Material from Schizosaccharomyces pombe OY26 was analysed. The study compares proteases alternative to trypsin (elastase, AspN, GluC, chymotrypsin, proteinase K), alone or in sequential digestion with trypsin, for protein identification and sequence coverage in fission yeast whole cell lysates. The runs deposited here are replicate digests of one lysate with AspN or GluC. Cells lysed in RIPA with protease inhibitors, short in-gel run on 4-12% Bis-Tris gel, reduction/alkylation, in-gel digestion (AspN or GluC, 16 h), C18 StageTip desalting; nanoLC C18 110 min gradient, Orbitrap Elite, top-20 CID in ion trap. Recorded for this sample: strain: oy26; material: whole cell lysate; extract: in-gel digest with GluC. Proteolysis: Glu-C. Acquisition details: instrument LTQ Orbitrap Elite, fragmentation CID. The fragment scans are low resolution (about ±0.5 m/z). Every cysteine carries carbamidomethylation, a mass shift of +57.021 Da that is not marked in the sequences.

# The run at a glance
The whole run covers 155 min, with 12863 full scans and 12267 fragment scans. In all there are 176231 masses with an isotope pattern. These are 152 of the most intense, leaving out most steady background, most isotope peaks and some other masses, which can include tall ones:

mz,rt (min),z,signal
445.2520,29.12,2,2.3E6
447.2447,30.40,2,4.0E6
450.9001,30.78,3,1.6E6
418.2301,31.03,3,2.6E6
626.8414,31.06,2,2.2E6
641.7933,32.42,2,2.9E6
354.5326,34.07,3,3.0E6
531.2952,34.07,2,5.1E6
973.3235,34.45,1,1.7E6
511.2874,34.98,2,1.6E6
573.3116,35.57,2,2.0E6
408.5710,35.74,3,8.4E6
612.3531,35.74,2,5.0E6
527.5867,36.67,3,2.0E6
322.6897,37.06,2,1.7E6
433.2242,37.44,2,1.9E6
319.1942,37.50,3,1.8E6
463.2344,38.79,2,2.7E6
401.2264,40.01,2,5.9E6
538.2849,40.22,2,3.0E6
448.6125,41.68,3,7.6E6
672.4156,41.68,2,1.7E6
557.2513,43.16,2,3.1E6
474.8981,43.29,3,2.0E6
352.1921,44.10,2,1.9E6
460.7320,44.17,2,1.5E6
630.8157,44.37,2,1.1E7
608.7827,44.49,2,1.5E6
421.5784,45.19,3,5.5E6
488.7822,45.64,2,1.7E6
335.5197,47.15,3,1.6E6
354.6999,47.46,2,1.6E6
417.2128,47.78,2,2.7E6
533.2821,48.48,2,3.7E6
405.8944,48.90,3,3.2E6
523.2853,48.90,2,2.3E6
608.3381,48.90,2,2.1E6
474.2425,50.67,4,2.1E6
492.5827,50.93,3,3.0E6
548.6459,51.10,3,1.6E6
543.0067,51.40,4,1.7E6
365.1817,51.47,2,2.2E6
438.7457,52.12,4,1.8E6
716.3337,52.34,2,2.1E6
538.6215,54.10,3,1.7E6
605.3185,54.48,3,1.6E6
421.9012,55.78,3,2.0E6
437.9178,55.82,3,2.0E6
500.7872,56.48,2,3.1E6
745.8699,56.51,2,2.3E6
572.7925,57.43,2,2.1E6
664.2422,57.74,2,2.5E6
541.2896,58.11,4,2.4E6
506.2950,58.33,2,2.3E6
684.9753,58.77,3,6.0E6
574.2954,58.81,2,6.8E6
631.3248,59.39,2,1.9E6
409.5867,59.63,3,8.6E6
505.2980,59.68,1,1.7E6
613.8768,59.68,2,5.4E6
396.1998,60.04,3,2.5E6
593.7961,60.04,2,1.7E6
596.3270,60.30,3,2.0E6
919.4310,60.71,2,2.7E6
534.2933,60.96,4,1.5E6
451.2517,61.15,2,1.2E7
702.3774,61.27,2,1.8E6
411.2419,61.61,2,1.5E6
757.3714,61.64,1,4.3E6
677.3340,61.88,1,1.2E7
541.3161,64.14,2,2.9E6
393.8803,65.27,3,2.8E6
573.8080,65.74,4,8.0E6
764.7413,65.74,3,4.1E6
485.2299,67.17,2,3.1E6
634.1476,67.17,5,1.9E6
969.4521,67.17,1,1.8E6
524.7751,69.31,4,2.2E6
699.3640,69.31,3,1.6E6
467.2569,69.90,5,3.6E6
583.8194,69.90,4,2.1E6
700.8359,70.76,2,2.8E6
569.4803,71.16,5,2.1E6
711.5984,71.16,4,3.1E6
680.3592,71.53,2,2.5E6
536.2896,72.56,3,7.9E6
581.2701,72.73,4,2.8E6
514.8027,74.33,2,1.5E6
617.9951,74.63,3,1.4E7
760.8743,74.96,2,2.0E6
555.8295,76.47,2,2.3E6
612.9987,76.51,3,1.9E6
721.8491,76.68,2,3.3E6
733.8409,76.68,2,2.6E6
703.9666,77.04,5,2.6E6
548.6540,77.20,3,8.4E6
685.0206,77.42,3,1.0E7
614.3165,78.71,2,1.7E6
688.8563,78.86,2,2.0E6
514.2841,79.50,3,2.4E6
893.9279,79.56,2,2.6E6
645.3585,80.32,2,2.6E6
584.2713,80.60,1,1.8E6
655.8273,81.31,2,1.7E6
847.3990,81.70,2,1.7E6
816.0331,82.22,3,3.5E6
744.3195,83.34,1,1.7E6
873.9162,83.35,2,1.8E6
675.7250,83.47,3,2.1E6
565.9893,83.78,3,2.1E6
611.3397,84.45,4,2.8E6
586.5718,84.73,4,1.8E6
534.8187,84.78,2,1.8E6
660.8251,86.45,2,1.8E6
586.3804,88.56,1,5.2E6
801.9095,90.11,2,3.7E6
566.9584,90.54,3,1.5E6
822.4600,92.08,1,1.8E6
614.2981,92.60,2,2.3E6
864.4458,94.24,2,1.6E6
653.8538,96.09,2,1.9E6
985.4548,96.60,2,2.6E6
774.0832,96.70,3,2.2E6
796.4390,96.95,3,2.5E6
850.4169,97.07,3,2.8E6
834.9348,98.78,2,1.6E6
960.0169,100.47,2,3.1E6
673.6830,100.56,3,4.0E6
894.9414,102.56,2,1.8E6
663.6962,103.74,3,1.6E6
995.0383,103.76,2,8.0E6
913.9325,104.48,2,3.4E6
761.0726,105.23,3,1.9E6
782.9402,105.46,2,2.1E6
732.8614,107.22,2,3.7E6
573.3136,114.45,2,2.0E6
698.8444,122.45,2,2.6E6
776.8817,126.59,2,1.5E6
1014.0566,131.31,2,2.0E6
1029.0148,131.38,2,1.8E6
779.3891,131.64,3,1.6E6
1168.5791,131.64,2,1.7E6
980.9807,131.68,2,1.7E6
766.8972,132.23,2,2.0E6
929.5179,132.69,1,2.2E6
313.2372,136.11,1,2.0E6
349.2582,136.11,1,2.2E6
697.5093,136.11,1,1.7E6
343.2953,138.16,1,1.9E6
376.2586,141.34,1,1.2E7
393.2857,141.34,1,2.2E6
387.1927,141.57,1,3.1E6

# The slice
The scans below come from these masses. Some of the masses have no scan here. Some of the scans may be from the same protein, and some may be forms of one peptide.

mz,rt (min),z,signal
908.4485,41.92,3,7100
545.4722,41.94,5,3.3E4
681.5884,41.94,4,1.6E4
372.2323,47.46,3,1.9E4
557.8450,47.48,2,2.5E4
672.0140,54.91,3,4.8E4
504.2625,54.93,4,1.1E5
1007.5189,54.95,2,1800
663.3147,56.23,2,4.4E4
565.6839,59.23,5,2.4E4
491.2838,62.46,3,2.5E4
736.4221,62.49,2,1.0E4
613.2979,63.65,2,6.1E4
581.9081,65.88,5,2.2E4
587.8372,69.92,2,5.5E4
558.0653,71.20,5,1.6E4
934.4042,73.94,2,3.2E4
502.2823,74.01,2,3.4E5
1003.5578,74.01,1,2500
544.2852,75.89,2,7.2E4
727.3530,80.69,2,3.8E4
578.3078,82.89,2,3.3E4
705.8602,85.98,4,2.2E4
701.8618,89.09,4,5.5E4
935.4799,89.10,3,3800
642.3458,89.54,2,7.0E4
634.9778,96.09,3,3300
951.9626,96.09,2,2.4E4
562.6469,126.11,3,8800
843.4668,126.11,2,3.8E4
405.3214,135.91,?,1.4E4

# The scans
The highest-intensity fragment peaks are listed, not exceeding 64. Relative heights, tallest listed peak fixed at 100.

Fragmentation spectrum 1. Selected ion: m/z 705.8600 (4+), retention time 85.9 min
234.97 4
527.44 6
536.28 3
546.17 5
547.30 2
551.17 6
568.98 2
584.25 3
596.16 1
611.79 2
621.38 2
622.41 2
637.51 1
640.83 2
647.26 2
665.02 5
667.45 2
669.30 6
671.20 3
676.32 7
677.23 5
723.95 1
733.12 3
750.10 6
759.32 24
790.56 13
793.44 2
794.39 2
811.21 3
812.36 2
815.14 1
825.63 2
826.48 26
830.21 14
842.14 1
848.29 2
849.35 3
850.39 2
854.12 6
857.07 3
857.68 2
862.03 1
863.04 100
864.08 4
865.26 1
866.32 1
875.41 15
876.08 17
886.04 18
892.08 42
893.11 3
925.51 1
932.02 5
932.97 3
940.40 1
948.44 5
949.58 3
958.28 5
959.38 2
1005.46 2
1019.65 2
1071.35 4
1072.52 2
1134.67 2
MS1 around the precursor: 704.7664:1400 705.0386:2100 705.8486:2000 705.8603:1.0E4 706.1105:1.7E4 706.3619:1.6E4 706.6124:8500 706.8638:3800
Ion assignments: 234.97 y_2; 536.28 y_9^2; 546.17 y_5; 547.30 y_5 iso1; 611.79 b_12^2; 676.32 b_13^2; 759.32 b_21^3; 790.56 b_15^2; 811.21 y_7; 863.04 b_24^3; 875.41 b_17^2; 886.04 b_25-H2O^3 or b_25-NH3^3; 892.08 b_25^3; 932.02 b_18^2; 958.28 y_8; 959.38 y_8 iso1; 1071.35 y_9; 1072.52 y_9 iso1
Assignment: LVNRGGEKISPAEIDAVLM(+15.99)QHPDVSE
Probability correct: 99%

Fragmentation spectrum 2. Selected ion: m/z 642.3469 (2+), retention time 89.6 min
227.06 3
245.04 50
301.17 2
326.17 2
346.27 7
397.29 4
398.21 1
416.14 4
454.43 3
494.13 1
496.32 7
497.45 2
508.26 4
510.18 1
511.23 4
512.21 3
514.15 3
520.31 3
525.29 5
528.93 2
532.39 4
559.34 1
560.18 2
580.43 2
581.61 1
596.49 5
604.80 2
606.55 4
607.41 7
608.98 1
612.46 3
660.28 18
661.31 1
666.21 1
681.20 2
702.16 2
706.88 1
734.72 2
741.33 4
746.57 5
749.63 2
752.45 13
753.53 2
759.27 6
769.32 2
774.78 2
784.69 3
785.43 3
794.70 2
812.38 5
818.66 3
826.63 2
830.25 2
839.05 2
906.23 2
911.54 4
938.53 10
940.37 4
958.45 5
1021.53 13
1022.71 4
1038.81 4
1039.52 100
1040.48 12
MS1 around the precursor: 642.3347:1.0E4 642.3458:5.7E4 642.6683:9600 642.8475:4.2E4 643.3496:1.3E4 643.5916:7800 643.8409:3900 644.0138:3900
Ion assignments: 245.04 y_2; 346.27 y_3; 454.43 b_4; 508.26 b_5-NH3; 514.15 y_5-H2O; 525.29 b_5; 607.41 b_6-NH3; 660.28 y_6; 661.31 y_6 iso1; 741.33 y_7-H2O; 752.45 b_7; 753.53 b_7 iso1; 759.27 y_7; 812.38 y_8-H2O; 938.53 b_9; 940.37 y_9-H2O; 958.45 y_9; 1021.53 b_10-H2O; 1022.71 b_10-H2O iso1; 1039.52 b_10
Assignment: LLVQAVQDATPE
Probability correct: 99%

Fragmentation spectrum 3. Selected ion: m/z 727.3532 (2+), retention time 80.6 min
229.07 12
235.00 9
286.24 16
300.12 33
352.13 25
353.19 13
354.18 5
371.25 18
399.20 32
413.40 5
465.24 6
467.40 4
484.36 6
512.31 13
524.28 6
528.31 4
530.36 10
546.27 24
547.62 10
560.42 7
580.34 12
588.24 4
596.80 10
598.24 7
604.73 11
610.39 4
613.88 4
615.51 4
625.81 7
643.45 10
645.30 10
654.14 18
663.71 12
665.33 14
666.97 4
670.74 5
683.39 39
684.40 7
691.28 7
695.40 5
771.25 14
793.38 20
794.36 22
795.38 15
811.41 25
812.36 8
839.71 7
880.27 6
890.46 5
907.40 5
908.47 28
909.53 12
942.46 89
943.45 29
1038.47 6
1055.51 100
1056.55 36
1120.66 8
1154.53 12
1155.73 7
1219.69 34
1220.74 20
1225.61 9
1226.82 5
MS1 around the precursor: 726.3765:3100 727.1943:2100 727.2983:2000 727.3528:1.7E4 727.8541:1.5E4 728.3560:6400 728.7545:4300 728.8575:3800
Compared with scan 1, this peptide measures about 1366.72 Da lighter. Shared peaks include that scan's y_2, y_5 and y_7.
Ion assignments: 229.07 b_2; 235.00 y_2; 300.12 b_3; 371.25 a_4; 399.20 b_4; 484.36 a_5; 512.31 b_5; 546.27 y_5; 610.39 b_11^2; 643.45 b_6; 665.33 y_6-H2O; 683.39 y_6; 684.40 y_6 iso1; 793.38 y_7-H2O; 794.36 y_7-NH3; 811.41 y_7; 812.36 y_7 iso1; 890.46 b_8-H2O; 908.47 b_8; 909.53 b_8 iso1; 942.46 y_8; 943.45 y_8 iso1; 1038.47 y_9-NH3; 1055.51 y_9; 1056.55 y_9 iso1; 1120.66 b_10; 1154.53 y_10; 1219.69 b_11; 1220.74 b_11 iso1; 1225.61 y_11
Assignment: IDAVLMQHPDVSE
Probability correct: 99%

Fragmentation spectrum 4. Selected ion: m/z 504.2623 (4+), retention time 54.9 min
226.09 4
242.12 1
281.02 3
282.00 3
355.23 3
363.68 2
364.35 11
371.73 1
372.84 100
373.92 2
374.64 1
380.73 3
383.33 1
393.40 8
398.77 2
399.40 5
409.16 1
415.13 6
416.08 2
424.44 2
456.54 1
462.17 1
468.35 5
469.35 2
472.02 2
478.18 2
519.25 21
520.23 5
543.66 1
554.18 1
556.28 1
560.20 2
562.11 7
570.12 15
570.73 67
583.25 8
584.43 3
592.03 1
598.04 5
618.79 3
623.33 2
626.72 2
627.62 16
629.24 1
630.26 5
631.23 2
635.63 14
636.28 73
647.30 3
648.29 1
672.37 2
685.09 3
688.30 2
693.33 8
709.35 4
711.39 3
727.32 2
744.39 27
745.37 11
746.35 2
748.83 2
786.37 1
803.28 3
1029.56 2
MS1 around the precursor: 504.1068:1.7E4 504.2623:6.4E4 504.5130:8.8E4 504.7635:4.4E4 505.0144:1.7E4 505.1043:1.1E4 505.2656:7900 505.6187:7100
Ion assignments: 355.23 b_3; 372.84 y_7^2; 468.35 b_4; 469.35 b_4 iso1; 519.25 y_5; 520.23 y_5 iso1; 570.73 b_10^2; 583.25 b_5; 584.43 b_5 iso1; 630.26 y_6-NH3; 631.23 y_6-NH3 iso1; 636.28 b_11^2; 647.30 y_6; 648.29 y_6 iso1; 693.33 b_6-H2O; 711.39 b_6; 744.39 y_7; 745.37 y_7 iso1
Assignment: LKILDQKGNEMPQGKEGE
Probability correct: 99%

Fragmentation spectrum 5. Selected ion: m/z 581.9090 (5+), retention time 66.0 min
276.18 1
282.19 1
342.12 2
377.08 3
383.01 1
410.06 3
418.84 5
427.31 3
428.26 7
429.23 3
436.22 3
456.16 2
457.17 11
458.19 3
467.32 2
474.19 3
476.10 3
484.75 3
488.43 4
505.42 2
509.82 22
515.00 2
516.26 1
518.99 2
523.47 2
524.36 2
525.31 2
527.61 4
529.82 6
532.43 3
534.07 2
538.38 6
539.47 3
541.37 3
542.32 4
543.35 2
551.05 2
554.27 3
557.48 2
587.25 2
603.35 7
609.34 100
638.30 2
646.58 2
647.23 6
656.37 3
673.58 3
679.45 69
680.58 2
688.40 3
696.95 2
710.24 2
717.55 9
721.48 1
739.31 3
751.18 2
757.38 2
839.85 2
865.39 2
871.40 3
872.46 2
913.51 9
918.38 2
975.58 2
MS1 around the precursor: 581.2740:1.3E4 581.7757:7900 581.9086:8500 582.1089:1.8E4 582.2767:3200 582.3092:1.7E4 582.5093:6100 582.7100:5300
Ion assignments: 609.34 y_17^3; 656.37 b_6; 679.45 y_19^3; 717.55 y_20^3; 739.31 b_7-H2O; 757.38 b_7; 871.40 b_8; 872.46 b_8 iso1
Assignment: ASHQMTTNPLPPLVHKPHSVGKPFGVE
Probability correct: 90%

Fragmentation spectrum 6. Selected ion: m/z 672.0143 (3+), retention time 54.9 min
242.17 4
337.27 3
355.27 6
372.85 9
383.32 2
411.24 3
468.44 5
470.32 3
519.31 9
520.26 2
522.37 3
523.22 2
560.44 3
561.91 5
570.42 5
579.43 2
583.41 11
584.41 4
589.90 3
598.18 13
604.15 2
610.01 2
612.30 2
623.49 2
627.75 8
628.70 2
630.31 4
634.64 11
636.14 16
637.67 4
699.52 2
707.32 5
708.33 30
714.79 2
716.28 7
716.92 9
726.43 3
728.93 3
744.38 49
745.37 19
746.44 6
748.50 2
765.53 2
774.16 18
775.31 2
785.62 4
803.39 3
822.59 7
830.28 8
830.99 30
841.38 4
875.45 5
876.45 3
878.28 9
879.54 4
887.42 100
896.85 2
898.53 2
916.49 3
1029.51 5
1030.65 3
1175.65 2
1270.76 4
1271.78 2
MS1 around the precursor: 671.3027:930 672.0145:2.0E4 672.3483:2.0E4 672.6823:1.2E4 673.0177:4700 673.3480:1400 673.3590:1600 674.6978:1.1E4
Same neutral mass as scan 4, in a different charge state and at about the same time. Shared peaks include that scan's b_3, b_4, b_5, b_10^2, b_11^2, y_5, y_7 and y_7^2.
Ion assignments: 242.17 b_2; 337.27 b_3-H2O; 355.27 b_3; 372.85 y_7^2; 468.44 b_4; 519.31 y_5; 520.26 y_5 iso1; 570.42 b_10^2; 583.41 b_5; 584.41 b_5 iso1; 598.18 b_16-H2O^3; 630.31 y_6-NH3; 634.64 y_17^3; 636.14 b_11^2; 716.28 y_13^2; 726.43 y_7-H2O; 744.38 y_7; 745.37 y_7 iso1; 748.50 b_13^2; 774.16 y_14^2; 822.59 b_7-NH3; 875.45 y_8; 876.45 y_8 iso1; 878.28 y_16-H2O^2 or y_16-NH3^2; 879.54 b_8-NH3; 887.42 y_16^2; 1175.65 y_11; 1270.76 b_11; 1271.78 b_11 iso1
Assignment: LKILDQKGNEMPQGKEGE
Probability correct: 99%

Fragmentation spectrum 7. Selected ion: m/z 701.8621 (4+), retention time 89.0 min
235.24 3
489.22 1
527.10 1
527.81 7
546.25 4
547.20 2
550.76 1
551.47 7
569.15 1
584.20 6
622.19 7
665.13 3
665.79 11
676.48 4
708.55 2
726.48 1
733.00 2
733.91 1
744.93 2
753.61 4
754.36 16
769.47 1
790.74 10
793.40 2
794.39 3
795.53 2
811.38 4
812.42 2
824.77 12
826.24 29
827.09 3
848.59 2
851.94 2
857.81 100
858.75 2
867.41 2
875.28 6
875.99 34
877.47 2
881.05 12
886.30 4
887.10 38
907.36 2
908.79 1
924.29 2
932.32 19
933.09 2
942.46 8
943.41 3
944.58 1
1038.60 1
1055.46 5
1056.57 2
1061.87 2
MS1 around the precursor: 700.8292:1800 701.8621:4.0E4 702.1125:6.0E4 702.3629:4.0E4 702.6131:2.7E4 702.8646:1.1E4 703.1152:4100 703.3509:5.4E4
Against scan 1, this peptide measures about 15.99 Da lighter. Recurring here: scan 1's b_13^2, b_15^2, b_18^2, y_2, y_5 and y_7. Moved by the same mass, divided by the ion's charge: that scan's b_24^3 to 857.81, y_8 to 942.46, y_9 to 1055.46.
Ion assignments: 235.24 y_2; 527.81 b_10^2; 546.25 y_5; 547.20 y_5 iso1; 665.79 b_19^3; 676.48 b_13^2; 790.74 b_15^2; 794.39 y_7-NH3; 811.38 y_7; 812.42 y_7 iso1; 824.77 b_23^3; 826.24 b_16^2; 857.81 b_24^3; 932.32 b_18^2; 942.46 y_8; 943.41 y_8 iso1; 1055.46 y_9; 1056.57 y_9 iso1; 1061.87 b_20^2
Assignment: LVNRGGEKISPAEIDAVLMQHPDVSE
Probability correct: 99%

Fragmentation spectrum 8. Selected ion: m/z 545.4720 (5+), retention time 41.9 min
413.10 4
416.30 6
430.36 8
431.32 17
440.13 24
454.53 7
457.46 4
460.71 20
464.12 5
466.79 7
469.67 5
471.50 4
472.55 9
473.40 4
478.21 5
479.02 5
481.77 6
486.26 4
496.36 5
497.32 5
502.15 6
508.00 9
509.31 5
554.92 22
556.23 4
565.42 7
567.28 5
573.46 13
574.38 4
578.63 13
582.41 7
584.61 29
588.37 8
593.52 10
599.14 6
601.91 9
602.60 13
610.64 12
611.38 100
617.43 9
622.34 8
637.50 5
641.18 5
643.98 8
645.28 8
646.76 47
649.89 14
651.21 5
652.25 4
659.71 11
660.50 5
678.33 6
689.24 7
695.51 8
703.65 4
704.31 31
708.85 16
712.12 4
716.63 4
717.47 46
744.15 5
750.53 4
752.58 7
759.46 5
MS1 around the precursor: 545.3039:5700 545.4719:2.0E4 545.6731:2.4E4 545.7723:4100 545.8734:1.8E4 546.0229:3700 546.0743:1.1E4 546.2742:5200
Ion assignments: 440.13 b_13^3 or y_8^2; 622.34 y_6; 646.76 y_12^2; 659.71 b_13^2 or y_19^3; 704.31 y_13^2
Assignment: (+42.01)-SSKDISSKSPSGNDALNDKKGTKTSE
Probability correct: 99%

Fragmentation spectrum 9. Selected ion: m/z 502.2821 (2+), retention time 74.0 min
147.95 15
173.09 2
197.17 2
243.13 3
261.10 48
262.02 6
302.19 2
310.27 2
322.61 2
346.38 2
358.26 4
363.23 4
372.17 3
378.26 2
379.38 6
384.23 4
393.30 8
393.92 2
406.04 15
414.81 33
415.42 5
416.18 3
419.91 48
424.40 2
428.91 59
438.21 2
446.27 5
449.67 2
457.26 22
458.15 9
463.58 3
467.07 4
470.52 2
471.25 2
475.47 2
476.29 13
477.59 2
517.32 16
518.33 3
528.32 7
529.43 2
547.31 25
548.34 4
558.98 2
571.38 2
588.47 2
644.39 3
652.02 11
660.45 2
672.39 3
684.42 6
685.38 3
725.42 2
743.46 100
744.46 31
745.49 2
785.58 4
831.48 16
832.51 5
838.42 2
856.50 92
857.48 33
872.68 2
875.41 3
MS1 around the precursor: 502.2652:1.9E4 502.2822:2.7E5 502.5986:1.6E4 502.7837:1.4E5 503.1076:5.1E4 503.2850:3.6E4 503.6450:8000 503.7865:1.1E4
Ion assignments: 147.95 y_1; 173.09 b_2; 243.13 y_2-H2O; 261.10 y_2; 302.19 b_3-H2O; 428.91 b_8^2; 457.26 y_4; 458.15 y_4 iso1; 476.29 b_4; 528.32 y_5; 547.31 b_5; 548.34 b_5 iso1; 644.39 b_6; 684.42 y_6; 685.38 y_6 iso1; 725.42 b_7-H2O; 743.46 b_7; 744.46 b_7 iso1; 831.48 y_7; 832.51 y_7 iso1; 838.42 b_8-H2O; 856.50 b_8; 857.48 b_8 iso1
Assignment: ATFRAPVLE
Probability correct: 99%

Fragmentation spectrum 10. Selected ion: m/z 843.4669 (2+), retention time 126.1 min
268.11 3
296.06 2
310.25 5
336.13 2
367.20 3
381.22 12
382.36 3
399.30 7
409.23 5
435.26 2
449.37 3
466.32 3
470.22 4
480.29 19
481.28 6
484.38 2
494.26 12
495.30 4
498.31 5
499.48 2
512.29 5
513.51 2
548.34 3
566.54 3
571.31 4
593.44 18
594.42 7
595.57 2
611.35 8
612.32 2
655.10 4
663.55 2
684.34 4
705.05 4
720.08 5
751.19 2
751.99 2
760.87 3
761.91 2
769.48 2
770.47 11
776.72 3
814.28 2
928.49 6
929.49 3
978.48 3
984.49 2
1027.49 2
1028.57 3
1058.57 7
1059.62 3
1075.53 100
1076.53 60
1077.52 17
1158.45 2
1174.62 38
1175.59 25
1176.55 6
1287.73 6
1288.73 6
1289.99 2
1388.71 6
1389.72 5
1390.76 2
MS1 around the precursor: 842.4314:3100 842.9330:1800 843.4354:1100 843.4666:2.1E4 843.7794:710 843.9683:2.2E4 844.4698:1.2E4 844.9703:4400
Ion assignments: 381.22 b_4-H2O; 382.36 b_4-H2O iso1; 399.30 b_4; 470.22 y_4; 484.38 a_5; 494.26 b_5-H2O; 512.29 b_5; 571.31 y_5; 593.44 b_6-H2O; 611.35 b_6; 612.32 b_6 iso1; 684.34 y_6; 978.48 y_8; 1058.57 y_9-NH3; 1059.62 y_9-NH3 iso1; 1075.53 y_9; 1076.53 y_9 iso1; 1174.62 y_10; 1175.59 y_10 iso1; 1287.73 y_11; 1288.73 y_11 iso1; 1388.71 y_12; 1389.72 y_12 iso1
Assignment: LALTIVPFFLTHNAE
Probability correct: 99%

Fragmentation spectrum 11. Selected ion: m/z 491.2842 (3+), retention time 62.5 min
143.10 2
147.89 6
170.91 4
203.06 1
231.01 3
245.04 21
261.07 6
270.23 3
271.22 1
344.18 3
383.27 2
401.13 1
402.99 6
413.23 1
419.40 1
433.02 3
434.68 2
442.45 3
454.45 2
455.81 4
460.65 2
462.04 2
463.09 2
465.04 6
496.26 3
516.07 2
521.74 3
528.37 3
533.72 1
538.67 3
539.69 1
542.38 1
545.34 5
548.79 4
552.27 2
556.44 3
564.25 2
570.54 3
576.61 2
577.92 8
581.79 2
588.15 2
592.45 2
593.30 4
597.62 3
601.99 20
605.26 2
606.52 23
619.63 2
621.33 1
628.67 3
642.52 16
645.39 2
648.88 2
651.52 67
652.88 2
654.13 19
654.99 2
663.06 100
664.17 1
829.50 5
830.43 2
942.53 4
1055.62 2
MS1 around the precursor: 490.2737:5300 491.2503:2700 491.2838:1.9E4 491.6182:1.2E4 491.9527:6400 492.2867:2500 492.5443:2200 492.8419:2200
Ion assignments: 147.89 y_1; 170.91 b_2; 261.07 y_2; 270.23 b_3; 383.27 b_4; 496.26 b_5; 545.34 y_9^2; 548.79 b_10^2; 601.99 y_10^2; 606.52 b_11^2; 642.52 y_11-H2O^2; 651.52 y_11^2; 654.13 b_12-H2O^2; 663.06 b_12^2
Assignment: GIVILKKNTEDIE
Probability correct: 99%

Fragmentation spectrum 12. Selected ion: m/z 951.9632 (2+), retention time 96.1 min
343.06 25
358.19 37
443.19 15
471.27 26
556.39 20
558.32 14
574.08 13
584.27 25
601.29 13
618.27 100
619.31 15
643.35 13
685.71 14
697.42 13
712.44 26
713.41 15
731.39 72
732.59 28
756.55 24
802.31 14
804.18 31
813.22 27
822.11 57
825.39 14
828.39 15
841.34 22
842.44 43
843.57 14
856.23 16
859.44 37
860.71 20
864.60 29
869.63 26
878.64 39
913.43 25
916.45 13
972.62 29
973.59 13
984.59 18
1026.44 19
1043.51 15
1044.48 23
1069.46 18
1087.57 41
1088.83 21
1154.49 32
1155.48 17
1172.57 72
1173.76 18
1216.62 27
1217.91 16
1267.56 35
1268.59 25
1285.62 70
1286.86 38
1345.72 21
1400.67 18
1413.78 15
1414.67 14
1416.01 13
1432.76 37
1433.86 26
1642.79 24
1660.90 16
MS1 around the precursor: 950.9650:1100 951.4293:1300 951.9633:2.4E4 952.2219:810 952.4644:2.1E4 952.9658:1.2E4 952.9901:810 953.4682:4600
Ion assignments: 358.19 b_3; 443.19 a_4; 471.27 b_4; 558.32 b_5; 601.29 y_5-NH3; 618.27 y_5; 619.31 y_5 iso1; 731.39 y_6; 732.59 y_6 iso1; 822.11 b_14^2 or y_14-H2O^2; 842.44 y_7-NH3; 843.57 y_7-NH3 iso1; 859.44 y_7; 878.64 b_15^2; 913.43 b_8-H2O; 972.62 y_8; 973.59 y_8 iso1; 1026.44 b_9-H2O; 1044.48 b_9; 1087.57 y_9; 1154.49 b_10-H2O; 1172.57 b_10; 1173.76 b_10 iso1; 1216.62 y_10; 1267.56 b_11-H2O; 1285.62 b_11; 1345.72 y_11; 1413.78 b_12; 1432.76 y_12; 1433.86 y_12 iso1; 1642.79 b_14; 1660.90 y_14
Assignment: LEDLSEEDLQLKNDLE
Probability correct: 99%

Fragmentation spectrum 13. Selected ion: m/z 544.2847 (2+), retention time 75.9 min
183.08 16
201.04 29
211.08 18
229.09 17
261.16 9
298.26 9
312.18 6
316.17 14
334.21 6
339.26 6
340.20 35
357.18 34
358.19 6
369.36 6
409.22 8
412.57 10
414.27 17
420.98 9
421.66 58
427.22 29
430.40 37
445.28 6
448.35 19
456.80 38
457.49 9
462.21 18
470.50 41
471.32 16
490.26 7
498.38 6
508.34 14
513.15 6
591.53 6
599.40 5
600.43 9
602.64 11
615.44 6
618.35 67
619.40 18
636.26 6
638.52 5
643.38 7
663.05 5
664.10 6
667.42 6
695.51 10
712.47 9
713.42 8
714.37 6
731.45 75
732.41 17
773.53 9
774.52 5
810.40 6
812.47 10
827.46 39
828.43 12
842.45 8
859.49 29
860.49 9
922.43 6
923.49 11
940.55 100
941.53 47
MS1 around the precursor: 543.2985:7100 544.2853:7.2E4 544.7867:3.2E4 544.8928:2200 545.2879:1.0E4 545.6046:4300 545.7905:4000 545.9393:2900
Against scan 12, the neutral mass is about 815.36 Da lighter. Shared peaks include that scan's y_5, y_6 and y_7. Shifted by that mass: scan 12's b_9 to 229.09 (b_2 here), b_10 to 357.18 (b_3 here), b_14 to 827.46 (b_7 here).
Ion assignments: 211.08 b_2-H2O; 229.09 b_2; 261.16 y_2; 339.26 b_3-H2O; 340.20 b_3-NH3; 357.18 b_3; 414.27 b_7^2; 430.40 y_7^2; 490.26 y_4; 618.35 y_5; 619.40 y_5 iso1; 712.47 b_6; 731.45 y_6; 732.41 y_6 iso1; 810.40 b_7-NH3; 827.46 b_7; 828.43 b_7 iso1; 842.45 y_7-NH3; 859.49 y_7; 860.49 y_7 iso1; 923.49 b_8-NH3; 940.55 b_8; 941.53 b_8 iso1
Assignment: DLQLKNDLE
Probability correct: 99%

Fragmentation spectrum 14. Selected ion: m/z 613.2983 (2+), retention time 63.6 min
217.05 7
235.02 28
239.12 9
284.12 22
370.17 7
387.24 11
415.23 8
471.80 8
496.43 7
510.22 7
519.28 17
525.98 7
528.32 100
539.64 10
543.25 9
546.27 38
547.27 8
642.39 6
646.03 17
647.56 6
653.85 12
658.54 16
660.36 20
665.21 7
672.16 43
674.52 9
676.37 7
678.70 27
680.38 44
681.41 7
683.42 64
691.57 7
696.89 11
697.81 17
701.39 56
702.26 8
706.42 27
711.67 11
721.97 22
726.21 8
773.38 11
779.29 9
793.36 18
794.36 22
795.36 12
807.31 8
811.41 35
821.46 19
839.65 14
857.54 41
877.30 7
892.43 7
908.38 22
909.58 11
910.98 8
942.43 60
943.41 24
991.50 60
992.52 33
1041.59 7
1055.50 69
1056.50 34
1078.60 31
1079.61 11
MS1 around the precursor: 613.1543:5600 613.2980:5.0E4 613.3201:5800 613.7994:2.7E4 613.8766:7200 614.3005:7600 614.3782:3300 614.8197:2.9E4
Against scan 3, this peptide measures about 228.11 Da lighter. Shared peaks include scan 3's y_2, y_5, y_6, y_7, y_8 and y_9. Moved by the same mass: scan 3's b_5 to 284.12 (b_3 here), b_6 to 415.23 (b_4 here), b_8 to 680.38 (b_6 here), b_10 to 892.43 (b_8 here), b_11 to 991.50 (b_9 here).
Ion assignments: 217.05 y_2-H2O; 235.02 y_2; 284.12 b_3; 387.24 a_4; 415.23 b_4; 471.80 y_8^2; 519.28 y_9-H2O^2; 528.32 y_9^2; 543.25 b_5; 546.27 y_5; 547.27 y_5 iso1; 680.38 b_6; 681.41 b_6 iso1; 683.42 y_6; 793.36 y_7-H2O; 794.36 y_7-NH3; 795.36 y_7-NH3 iso1; 811.41 y_7; 892.43 b_8; 942.43 y_8; 943.41 y_8 iso1; 991.50 b_9; 992.52 b_9 iso1; 1055.50 y_9; 1056.50 y_9 iso1; 1078.60 b_10; 1079.61 b_10 iso1
Assignment: AVLMQHPDVSE
Probability correct: 99%

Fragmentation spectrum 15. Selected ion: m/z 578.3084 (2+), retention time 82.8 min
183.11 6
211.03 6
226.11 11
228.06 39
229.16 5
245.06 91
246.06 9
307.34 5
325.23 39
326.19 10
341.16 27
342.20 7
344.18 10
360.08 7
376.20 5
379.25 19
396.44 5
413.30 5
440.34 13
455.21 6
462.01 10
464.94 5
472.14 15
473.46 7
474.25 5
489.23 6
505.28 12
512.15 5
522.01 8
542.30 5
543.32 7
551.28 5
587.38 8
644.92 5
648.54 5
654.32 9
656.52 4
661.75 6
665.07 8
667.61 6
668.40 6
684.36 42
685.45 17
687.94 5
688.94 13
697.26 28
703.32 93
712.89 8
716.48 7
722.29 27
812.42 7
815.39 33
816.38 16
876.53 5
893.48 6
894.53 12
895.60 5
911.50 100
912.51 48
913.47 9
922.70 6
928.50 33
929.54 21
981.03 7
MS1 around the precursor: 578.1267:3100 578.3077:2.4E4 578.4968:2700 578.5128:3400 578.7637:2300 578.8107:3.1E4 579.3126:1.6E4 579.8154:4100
Ion assignments: 211.03 b_2-NH3; 228.06 b_2; 245.06 y_2; 341.16 b_3; 344.18 y_3; 472.14 y_4 or b_4; 551.28 y_5-H2O; 587.38 b_5; 684.36 y_6; 685.45 y_6 iso1; 812.42 b_7; 815.39 y_7; 816.38 y_7 iso1; 893.48 b_8-H2O; 894.53 b_8-NH3; 895.60 b_8-NH3 iso1; 911.50 b_8; 912.51 b_8 iso1; 928.50 y_8; 929.54 y_8 iso1
Assignment: LNLMDPKVPE
Probability correct: 99%

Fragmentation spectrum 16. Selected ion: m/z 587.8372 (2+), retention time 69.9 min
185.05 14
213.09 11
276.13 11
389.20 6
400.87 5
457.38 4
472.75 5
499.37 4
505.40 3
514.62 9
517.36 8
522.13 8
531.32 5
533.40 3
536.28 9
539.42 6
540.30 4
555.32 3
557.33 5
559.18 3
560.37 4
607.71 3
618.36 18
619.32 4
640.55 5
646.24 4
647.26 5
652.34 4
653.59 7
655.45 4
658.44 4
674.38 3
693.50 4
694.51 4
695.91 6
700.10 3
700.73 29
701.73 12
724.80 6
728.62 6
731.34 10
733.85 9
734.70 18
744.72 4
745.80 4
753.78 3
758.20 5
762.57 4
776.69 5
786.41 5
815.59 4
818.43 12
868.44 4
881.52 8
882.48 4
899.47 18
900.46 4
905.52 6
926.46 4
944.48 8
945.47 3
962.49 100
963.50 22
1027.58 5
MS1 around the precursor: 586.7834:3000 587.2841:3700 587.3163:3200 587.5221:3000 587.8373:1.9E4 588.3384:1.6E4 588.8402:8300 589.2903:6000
Ion assignments: 185.05 a_2; 213.09 b_2; 276.13 y_2; 389.20 y_3; 517.36 y_4; 531.32 y_10^2; 557.33 b_6; 618.36 y_5; 619.32 y_5 iso1; 658.44 b_7; 731.34 y_6; 786.41 b_8; 818.43 y_7; 881.52 b_9-H2O; 899.47 b_9; 900.46 b_9 iso1; 905.52 y_8; 944.48 y_9-H2O; 962.49 y_9; 963.50 y_9 iso1; 1027.58 b_10
Assignment: LVGSSLTQLKE
Probability correct: 99%

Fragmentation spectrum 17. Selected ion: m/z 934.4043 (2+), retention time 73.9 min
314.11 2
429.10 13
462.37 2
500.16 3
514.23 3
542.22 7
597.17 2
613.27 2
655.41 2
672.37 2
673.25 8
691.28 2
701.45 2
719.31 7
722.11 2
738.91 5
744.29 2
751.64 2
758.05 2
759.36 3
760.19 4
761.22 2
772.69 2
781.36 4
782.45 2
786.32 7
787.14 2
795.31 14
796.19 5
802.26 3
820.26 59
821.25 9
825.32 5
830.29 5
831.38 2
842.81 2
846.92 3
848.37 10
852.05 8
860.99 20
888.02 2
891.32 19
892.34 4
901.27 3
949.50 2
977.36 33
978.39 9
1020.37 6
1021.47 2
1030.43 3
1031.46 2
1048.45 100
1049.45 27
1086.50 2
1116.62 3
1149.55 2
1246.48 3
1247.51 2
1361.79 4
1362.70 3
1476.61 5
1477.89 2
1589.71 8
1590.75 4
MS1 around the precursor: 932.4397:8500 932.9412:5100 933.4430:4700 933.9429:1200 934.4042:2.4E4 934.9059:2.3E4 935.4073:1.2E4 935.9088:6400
Ion assignments: 719.31 b_6; 795.31 b_14^2; 802.26 y_7-H2O; 820.26 y_7; 821.25 y_7 iso1; 825.32 y_14^2; 830.29 b_7-H2O; 848.37 b_7; 860.99 y_15^2 or b_15^2; 891.32 y_8; 892.34 y_8 iso1; 977.36 b_8; 978.39 b_8 iso1; 1020.37 y_9; 1021.47 y_9 iso1; 1030.43 b_9-H2O; 1048.45 b_9; 1049.45 b_9 iso1; 1149.55 y_10; 1246.48 b_11; 1247.51 b_11 iso1; 1476.61 b_13; 1589.71 b_14; 1590.75 b_14 iso1
Assignment: FASRQEEEAPTDDLME
Probability correct: 99%

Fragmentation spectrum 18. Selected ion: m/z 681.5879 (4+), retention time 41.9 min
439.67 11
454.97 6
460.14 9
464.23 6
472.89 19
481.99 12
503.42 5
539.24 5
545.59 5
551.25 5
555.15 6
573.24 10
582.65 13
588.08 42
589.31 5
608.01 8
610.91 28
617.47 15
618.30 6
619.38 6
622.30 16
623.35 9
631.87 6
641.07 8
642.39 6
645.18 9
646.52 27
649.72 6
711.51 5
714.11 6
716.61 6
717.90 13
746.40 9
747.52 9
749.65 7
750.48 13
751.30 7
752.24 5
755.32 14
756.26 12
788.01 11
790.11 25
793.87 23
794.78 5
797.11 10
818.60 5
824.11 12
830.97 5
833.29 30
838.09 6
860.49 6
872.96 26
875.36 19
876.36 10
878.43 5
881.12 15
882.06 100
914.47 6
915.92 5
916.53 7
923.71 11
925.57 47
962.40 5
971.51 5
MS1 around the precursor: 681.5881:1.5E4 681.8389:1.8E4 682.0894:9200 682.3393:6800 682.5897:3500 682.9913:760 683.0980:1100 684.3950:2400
Ion assignments: 460.14 b_4; 464.23 y_4; 481.99 b_9^2; 573.24 b_5; 588.08 y_17^3; 622.30 y_6; 646.52 y_12^2; 717.90 y_21^3; 750.48 y_7; 751.30 y_7 iso1; 833.29 y_16^2; 860.49 y_8-H2O; 875.36 b_8; 876.36 b_8 iso1; 878.43 y_8; 923.71 b_18^2; 962.40 b_9
Assignment: (+42.01)-SSKDISSKSPSGNDALNDKKGTKTSE
Probability correct: 99%

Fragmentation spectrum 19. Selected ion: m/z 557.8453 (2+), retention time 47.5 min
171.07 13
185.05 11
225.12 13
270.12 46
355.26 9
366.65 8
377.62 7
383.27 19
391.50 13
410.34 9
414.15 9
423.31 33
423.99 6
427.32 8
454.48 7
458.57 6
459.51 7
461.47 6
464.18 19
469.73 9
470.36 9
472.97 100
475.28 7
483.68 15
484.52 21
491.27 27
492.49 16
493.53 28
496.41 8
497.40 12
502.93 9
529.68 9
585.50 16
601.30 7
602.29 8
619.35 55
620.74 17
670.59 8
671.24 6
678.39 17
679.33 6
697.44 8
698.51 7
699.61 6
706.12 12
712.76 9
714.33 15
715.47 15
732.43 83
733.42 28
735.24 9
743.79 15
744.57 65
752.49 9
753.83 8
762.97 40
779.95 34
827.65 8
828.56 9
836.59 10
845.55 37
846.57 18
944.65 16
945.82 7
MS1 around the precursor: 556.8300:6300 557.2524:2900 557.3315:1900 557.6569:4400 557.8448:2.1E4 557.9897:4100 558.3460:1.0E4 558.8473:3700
Compared with scan 11, this peptide measures about 357.15 Da lighter. Recurring here: that scan's b_2, b_3, b_4 and b_5. Shifted by that mass, divided by the ion's charge: scan 11's b_12^2 to 484.52 (b_9^2 here), y_9^2 to 366.65 (y_6^2 here), y_10^2 to 423.31 (y_7^2 here), y_11^2 to 472.97 (y_8^2 here).
Ion assignments: 171.07 b_2; 270.12 b_3; 355.26 a_4; 366.65 y_6^2; 383.27 b_4; 423.31 y_7^2; 472.97 y_8^2; 484.52 b_9^2; 491.27 y_4; 496.41 b_5; 601.30 y_5-H2O; 602.29 y_5-NH3; 619.35 y_5; 732.43 y_6; 733.42 y_6 iso1; 752.49 b_7; 845.55 y_7; 846.57 y_7 iso1; 944.65 y_8; 945.82 y_8 iso1
Assignment: GIVILKKNTE
Probability correct: 99%

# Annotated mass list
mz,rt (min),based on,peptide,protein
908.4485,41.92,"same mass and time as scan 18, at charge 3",(+42.01)-SSKDISSKSPSGNDALNDKKGTKTSE,rpn1
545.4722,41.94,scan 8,(+42.01)-SSKDISSKSPSGNDALNDKKGTKTSE,rpn1
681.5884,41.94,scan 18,(+42.01)-SSKDISSKSPSGNDALNDKKGTKTSE,rpn1
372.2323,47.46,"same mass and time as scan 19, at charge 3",GIVILKKNTE,rpn1
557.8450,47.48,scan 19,GIVILKKNTE,rpn1
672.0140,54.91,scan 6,LKILDQKGNEMPQGKEGE,pcs60
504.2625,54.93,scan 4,LKILDQKGNEMPQGKEGE,pcs60
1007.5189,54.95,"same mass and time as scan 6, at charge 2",LKILDQKGNEMPQGKEGE,pcs60
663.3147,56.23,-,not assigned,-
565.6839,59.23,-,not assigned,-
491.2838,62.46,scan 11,GIVILKKNTEDIE,rpn1
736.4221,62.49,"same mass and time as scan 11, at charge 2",GIVILKKNTEDIE,rpn1
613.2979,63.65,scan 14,AVLMQHPDVSE,pcs60
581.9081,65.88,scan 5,ASHQMTTNPLPPLVHKPHSVGKPFGVE,pcs60
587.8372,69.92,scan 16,LVGSSLTQLKE,rpn1
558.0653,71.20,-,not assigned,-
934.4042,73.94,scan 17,FASRQEEEAPTDDLME,rpn1
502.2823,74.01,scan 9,ATFRAPVLE,pcs60
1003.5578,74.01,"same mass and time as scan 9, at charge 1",ATFRAPVLE,pcs60
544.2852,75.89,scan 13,DLQLKNDLE,rpn1
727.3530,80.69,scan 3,IDAVLMQHPDVSE,pcs60
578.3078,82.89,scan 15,LNLMDPKVPE,rpn1
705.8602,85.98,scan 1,LVNRGGEKISPAEIDAVLM(+15.99)QHPDVSE,pcs60
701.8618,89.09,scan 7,LVNRGGEKISPAEIDAVLMQHPDVSE,pcs60
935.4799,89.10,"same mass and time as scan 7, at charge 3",LVNRGGEKISPAEIDAVLMQHPDVSE,pcs60
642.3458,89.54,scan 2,LLVQAVQDATPE,rpn1
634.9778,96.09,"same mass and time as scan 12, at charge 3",LEDLSEEDLQLKNDLE,rpn1
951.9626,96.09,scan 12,LEDLSEEDLQLKNDLE,rpn1
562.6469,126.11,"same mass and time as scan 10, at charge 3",LALTIVPFFLTHNAE,rpn1
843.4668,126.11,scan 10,LALTIVPFFLTHNAE,rpn1
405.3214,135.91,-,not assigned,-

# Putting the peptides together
- Scans 1, 3, 4, 5, 6, 7, 9 and 14: 6 peptides of Oxalate--CoA ligase (pcs60, O74976). These scans cover residues 296-304, 311-355 and 407-432 of its 512 residues.
- Scans 2, 8, 10, 11, 12, 13, 15, 16, 17, 18 and 19: 10 peptides of 26S proteasome regulatory subunit rpn1 (rpn1, P87048). These scans cover residues 2-27, 43-81, 173-203, 334-343 and 876-888 of its 891 residues.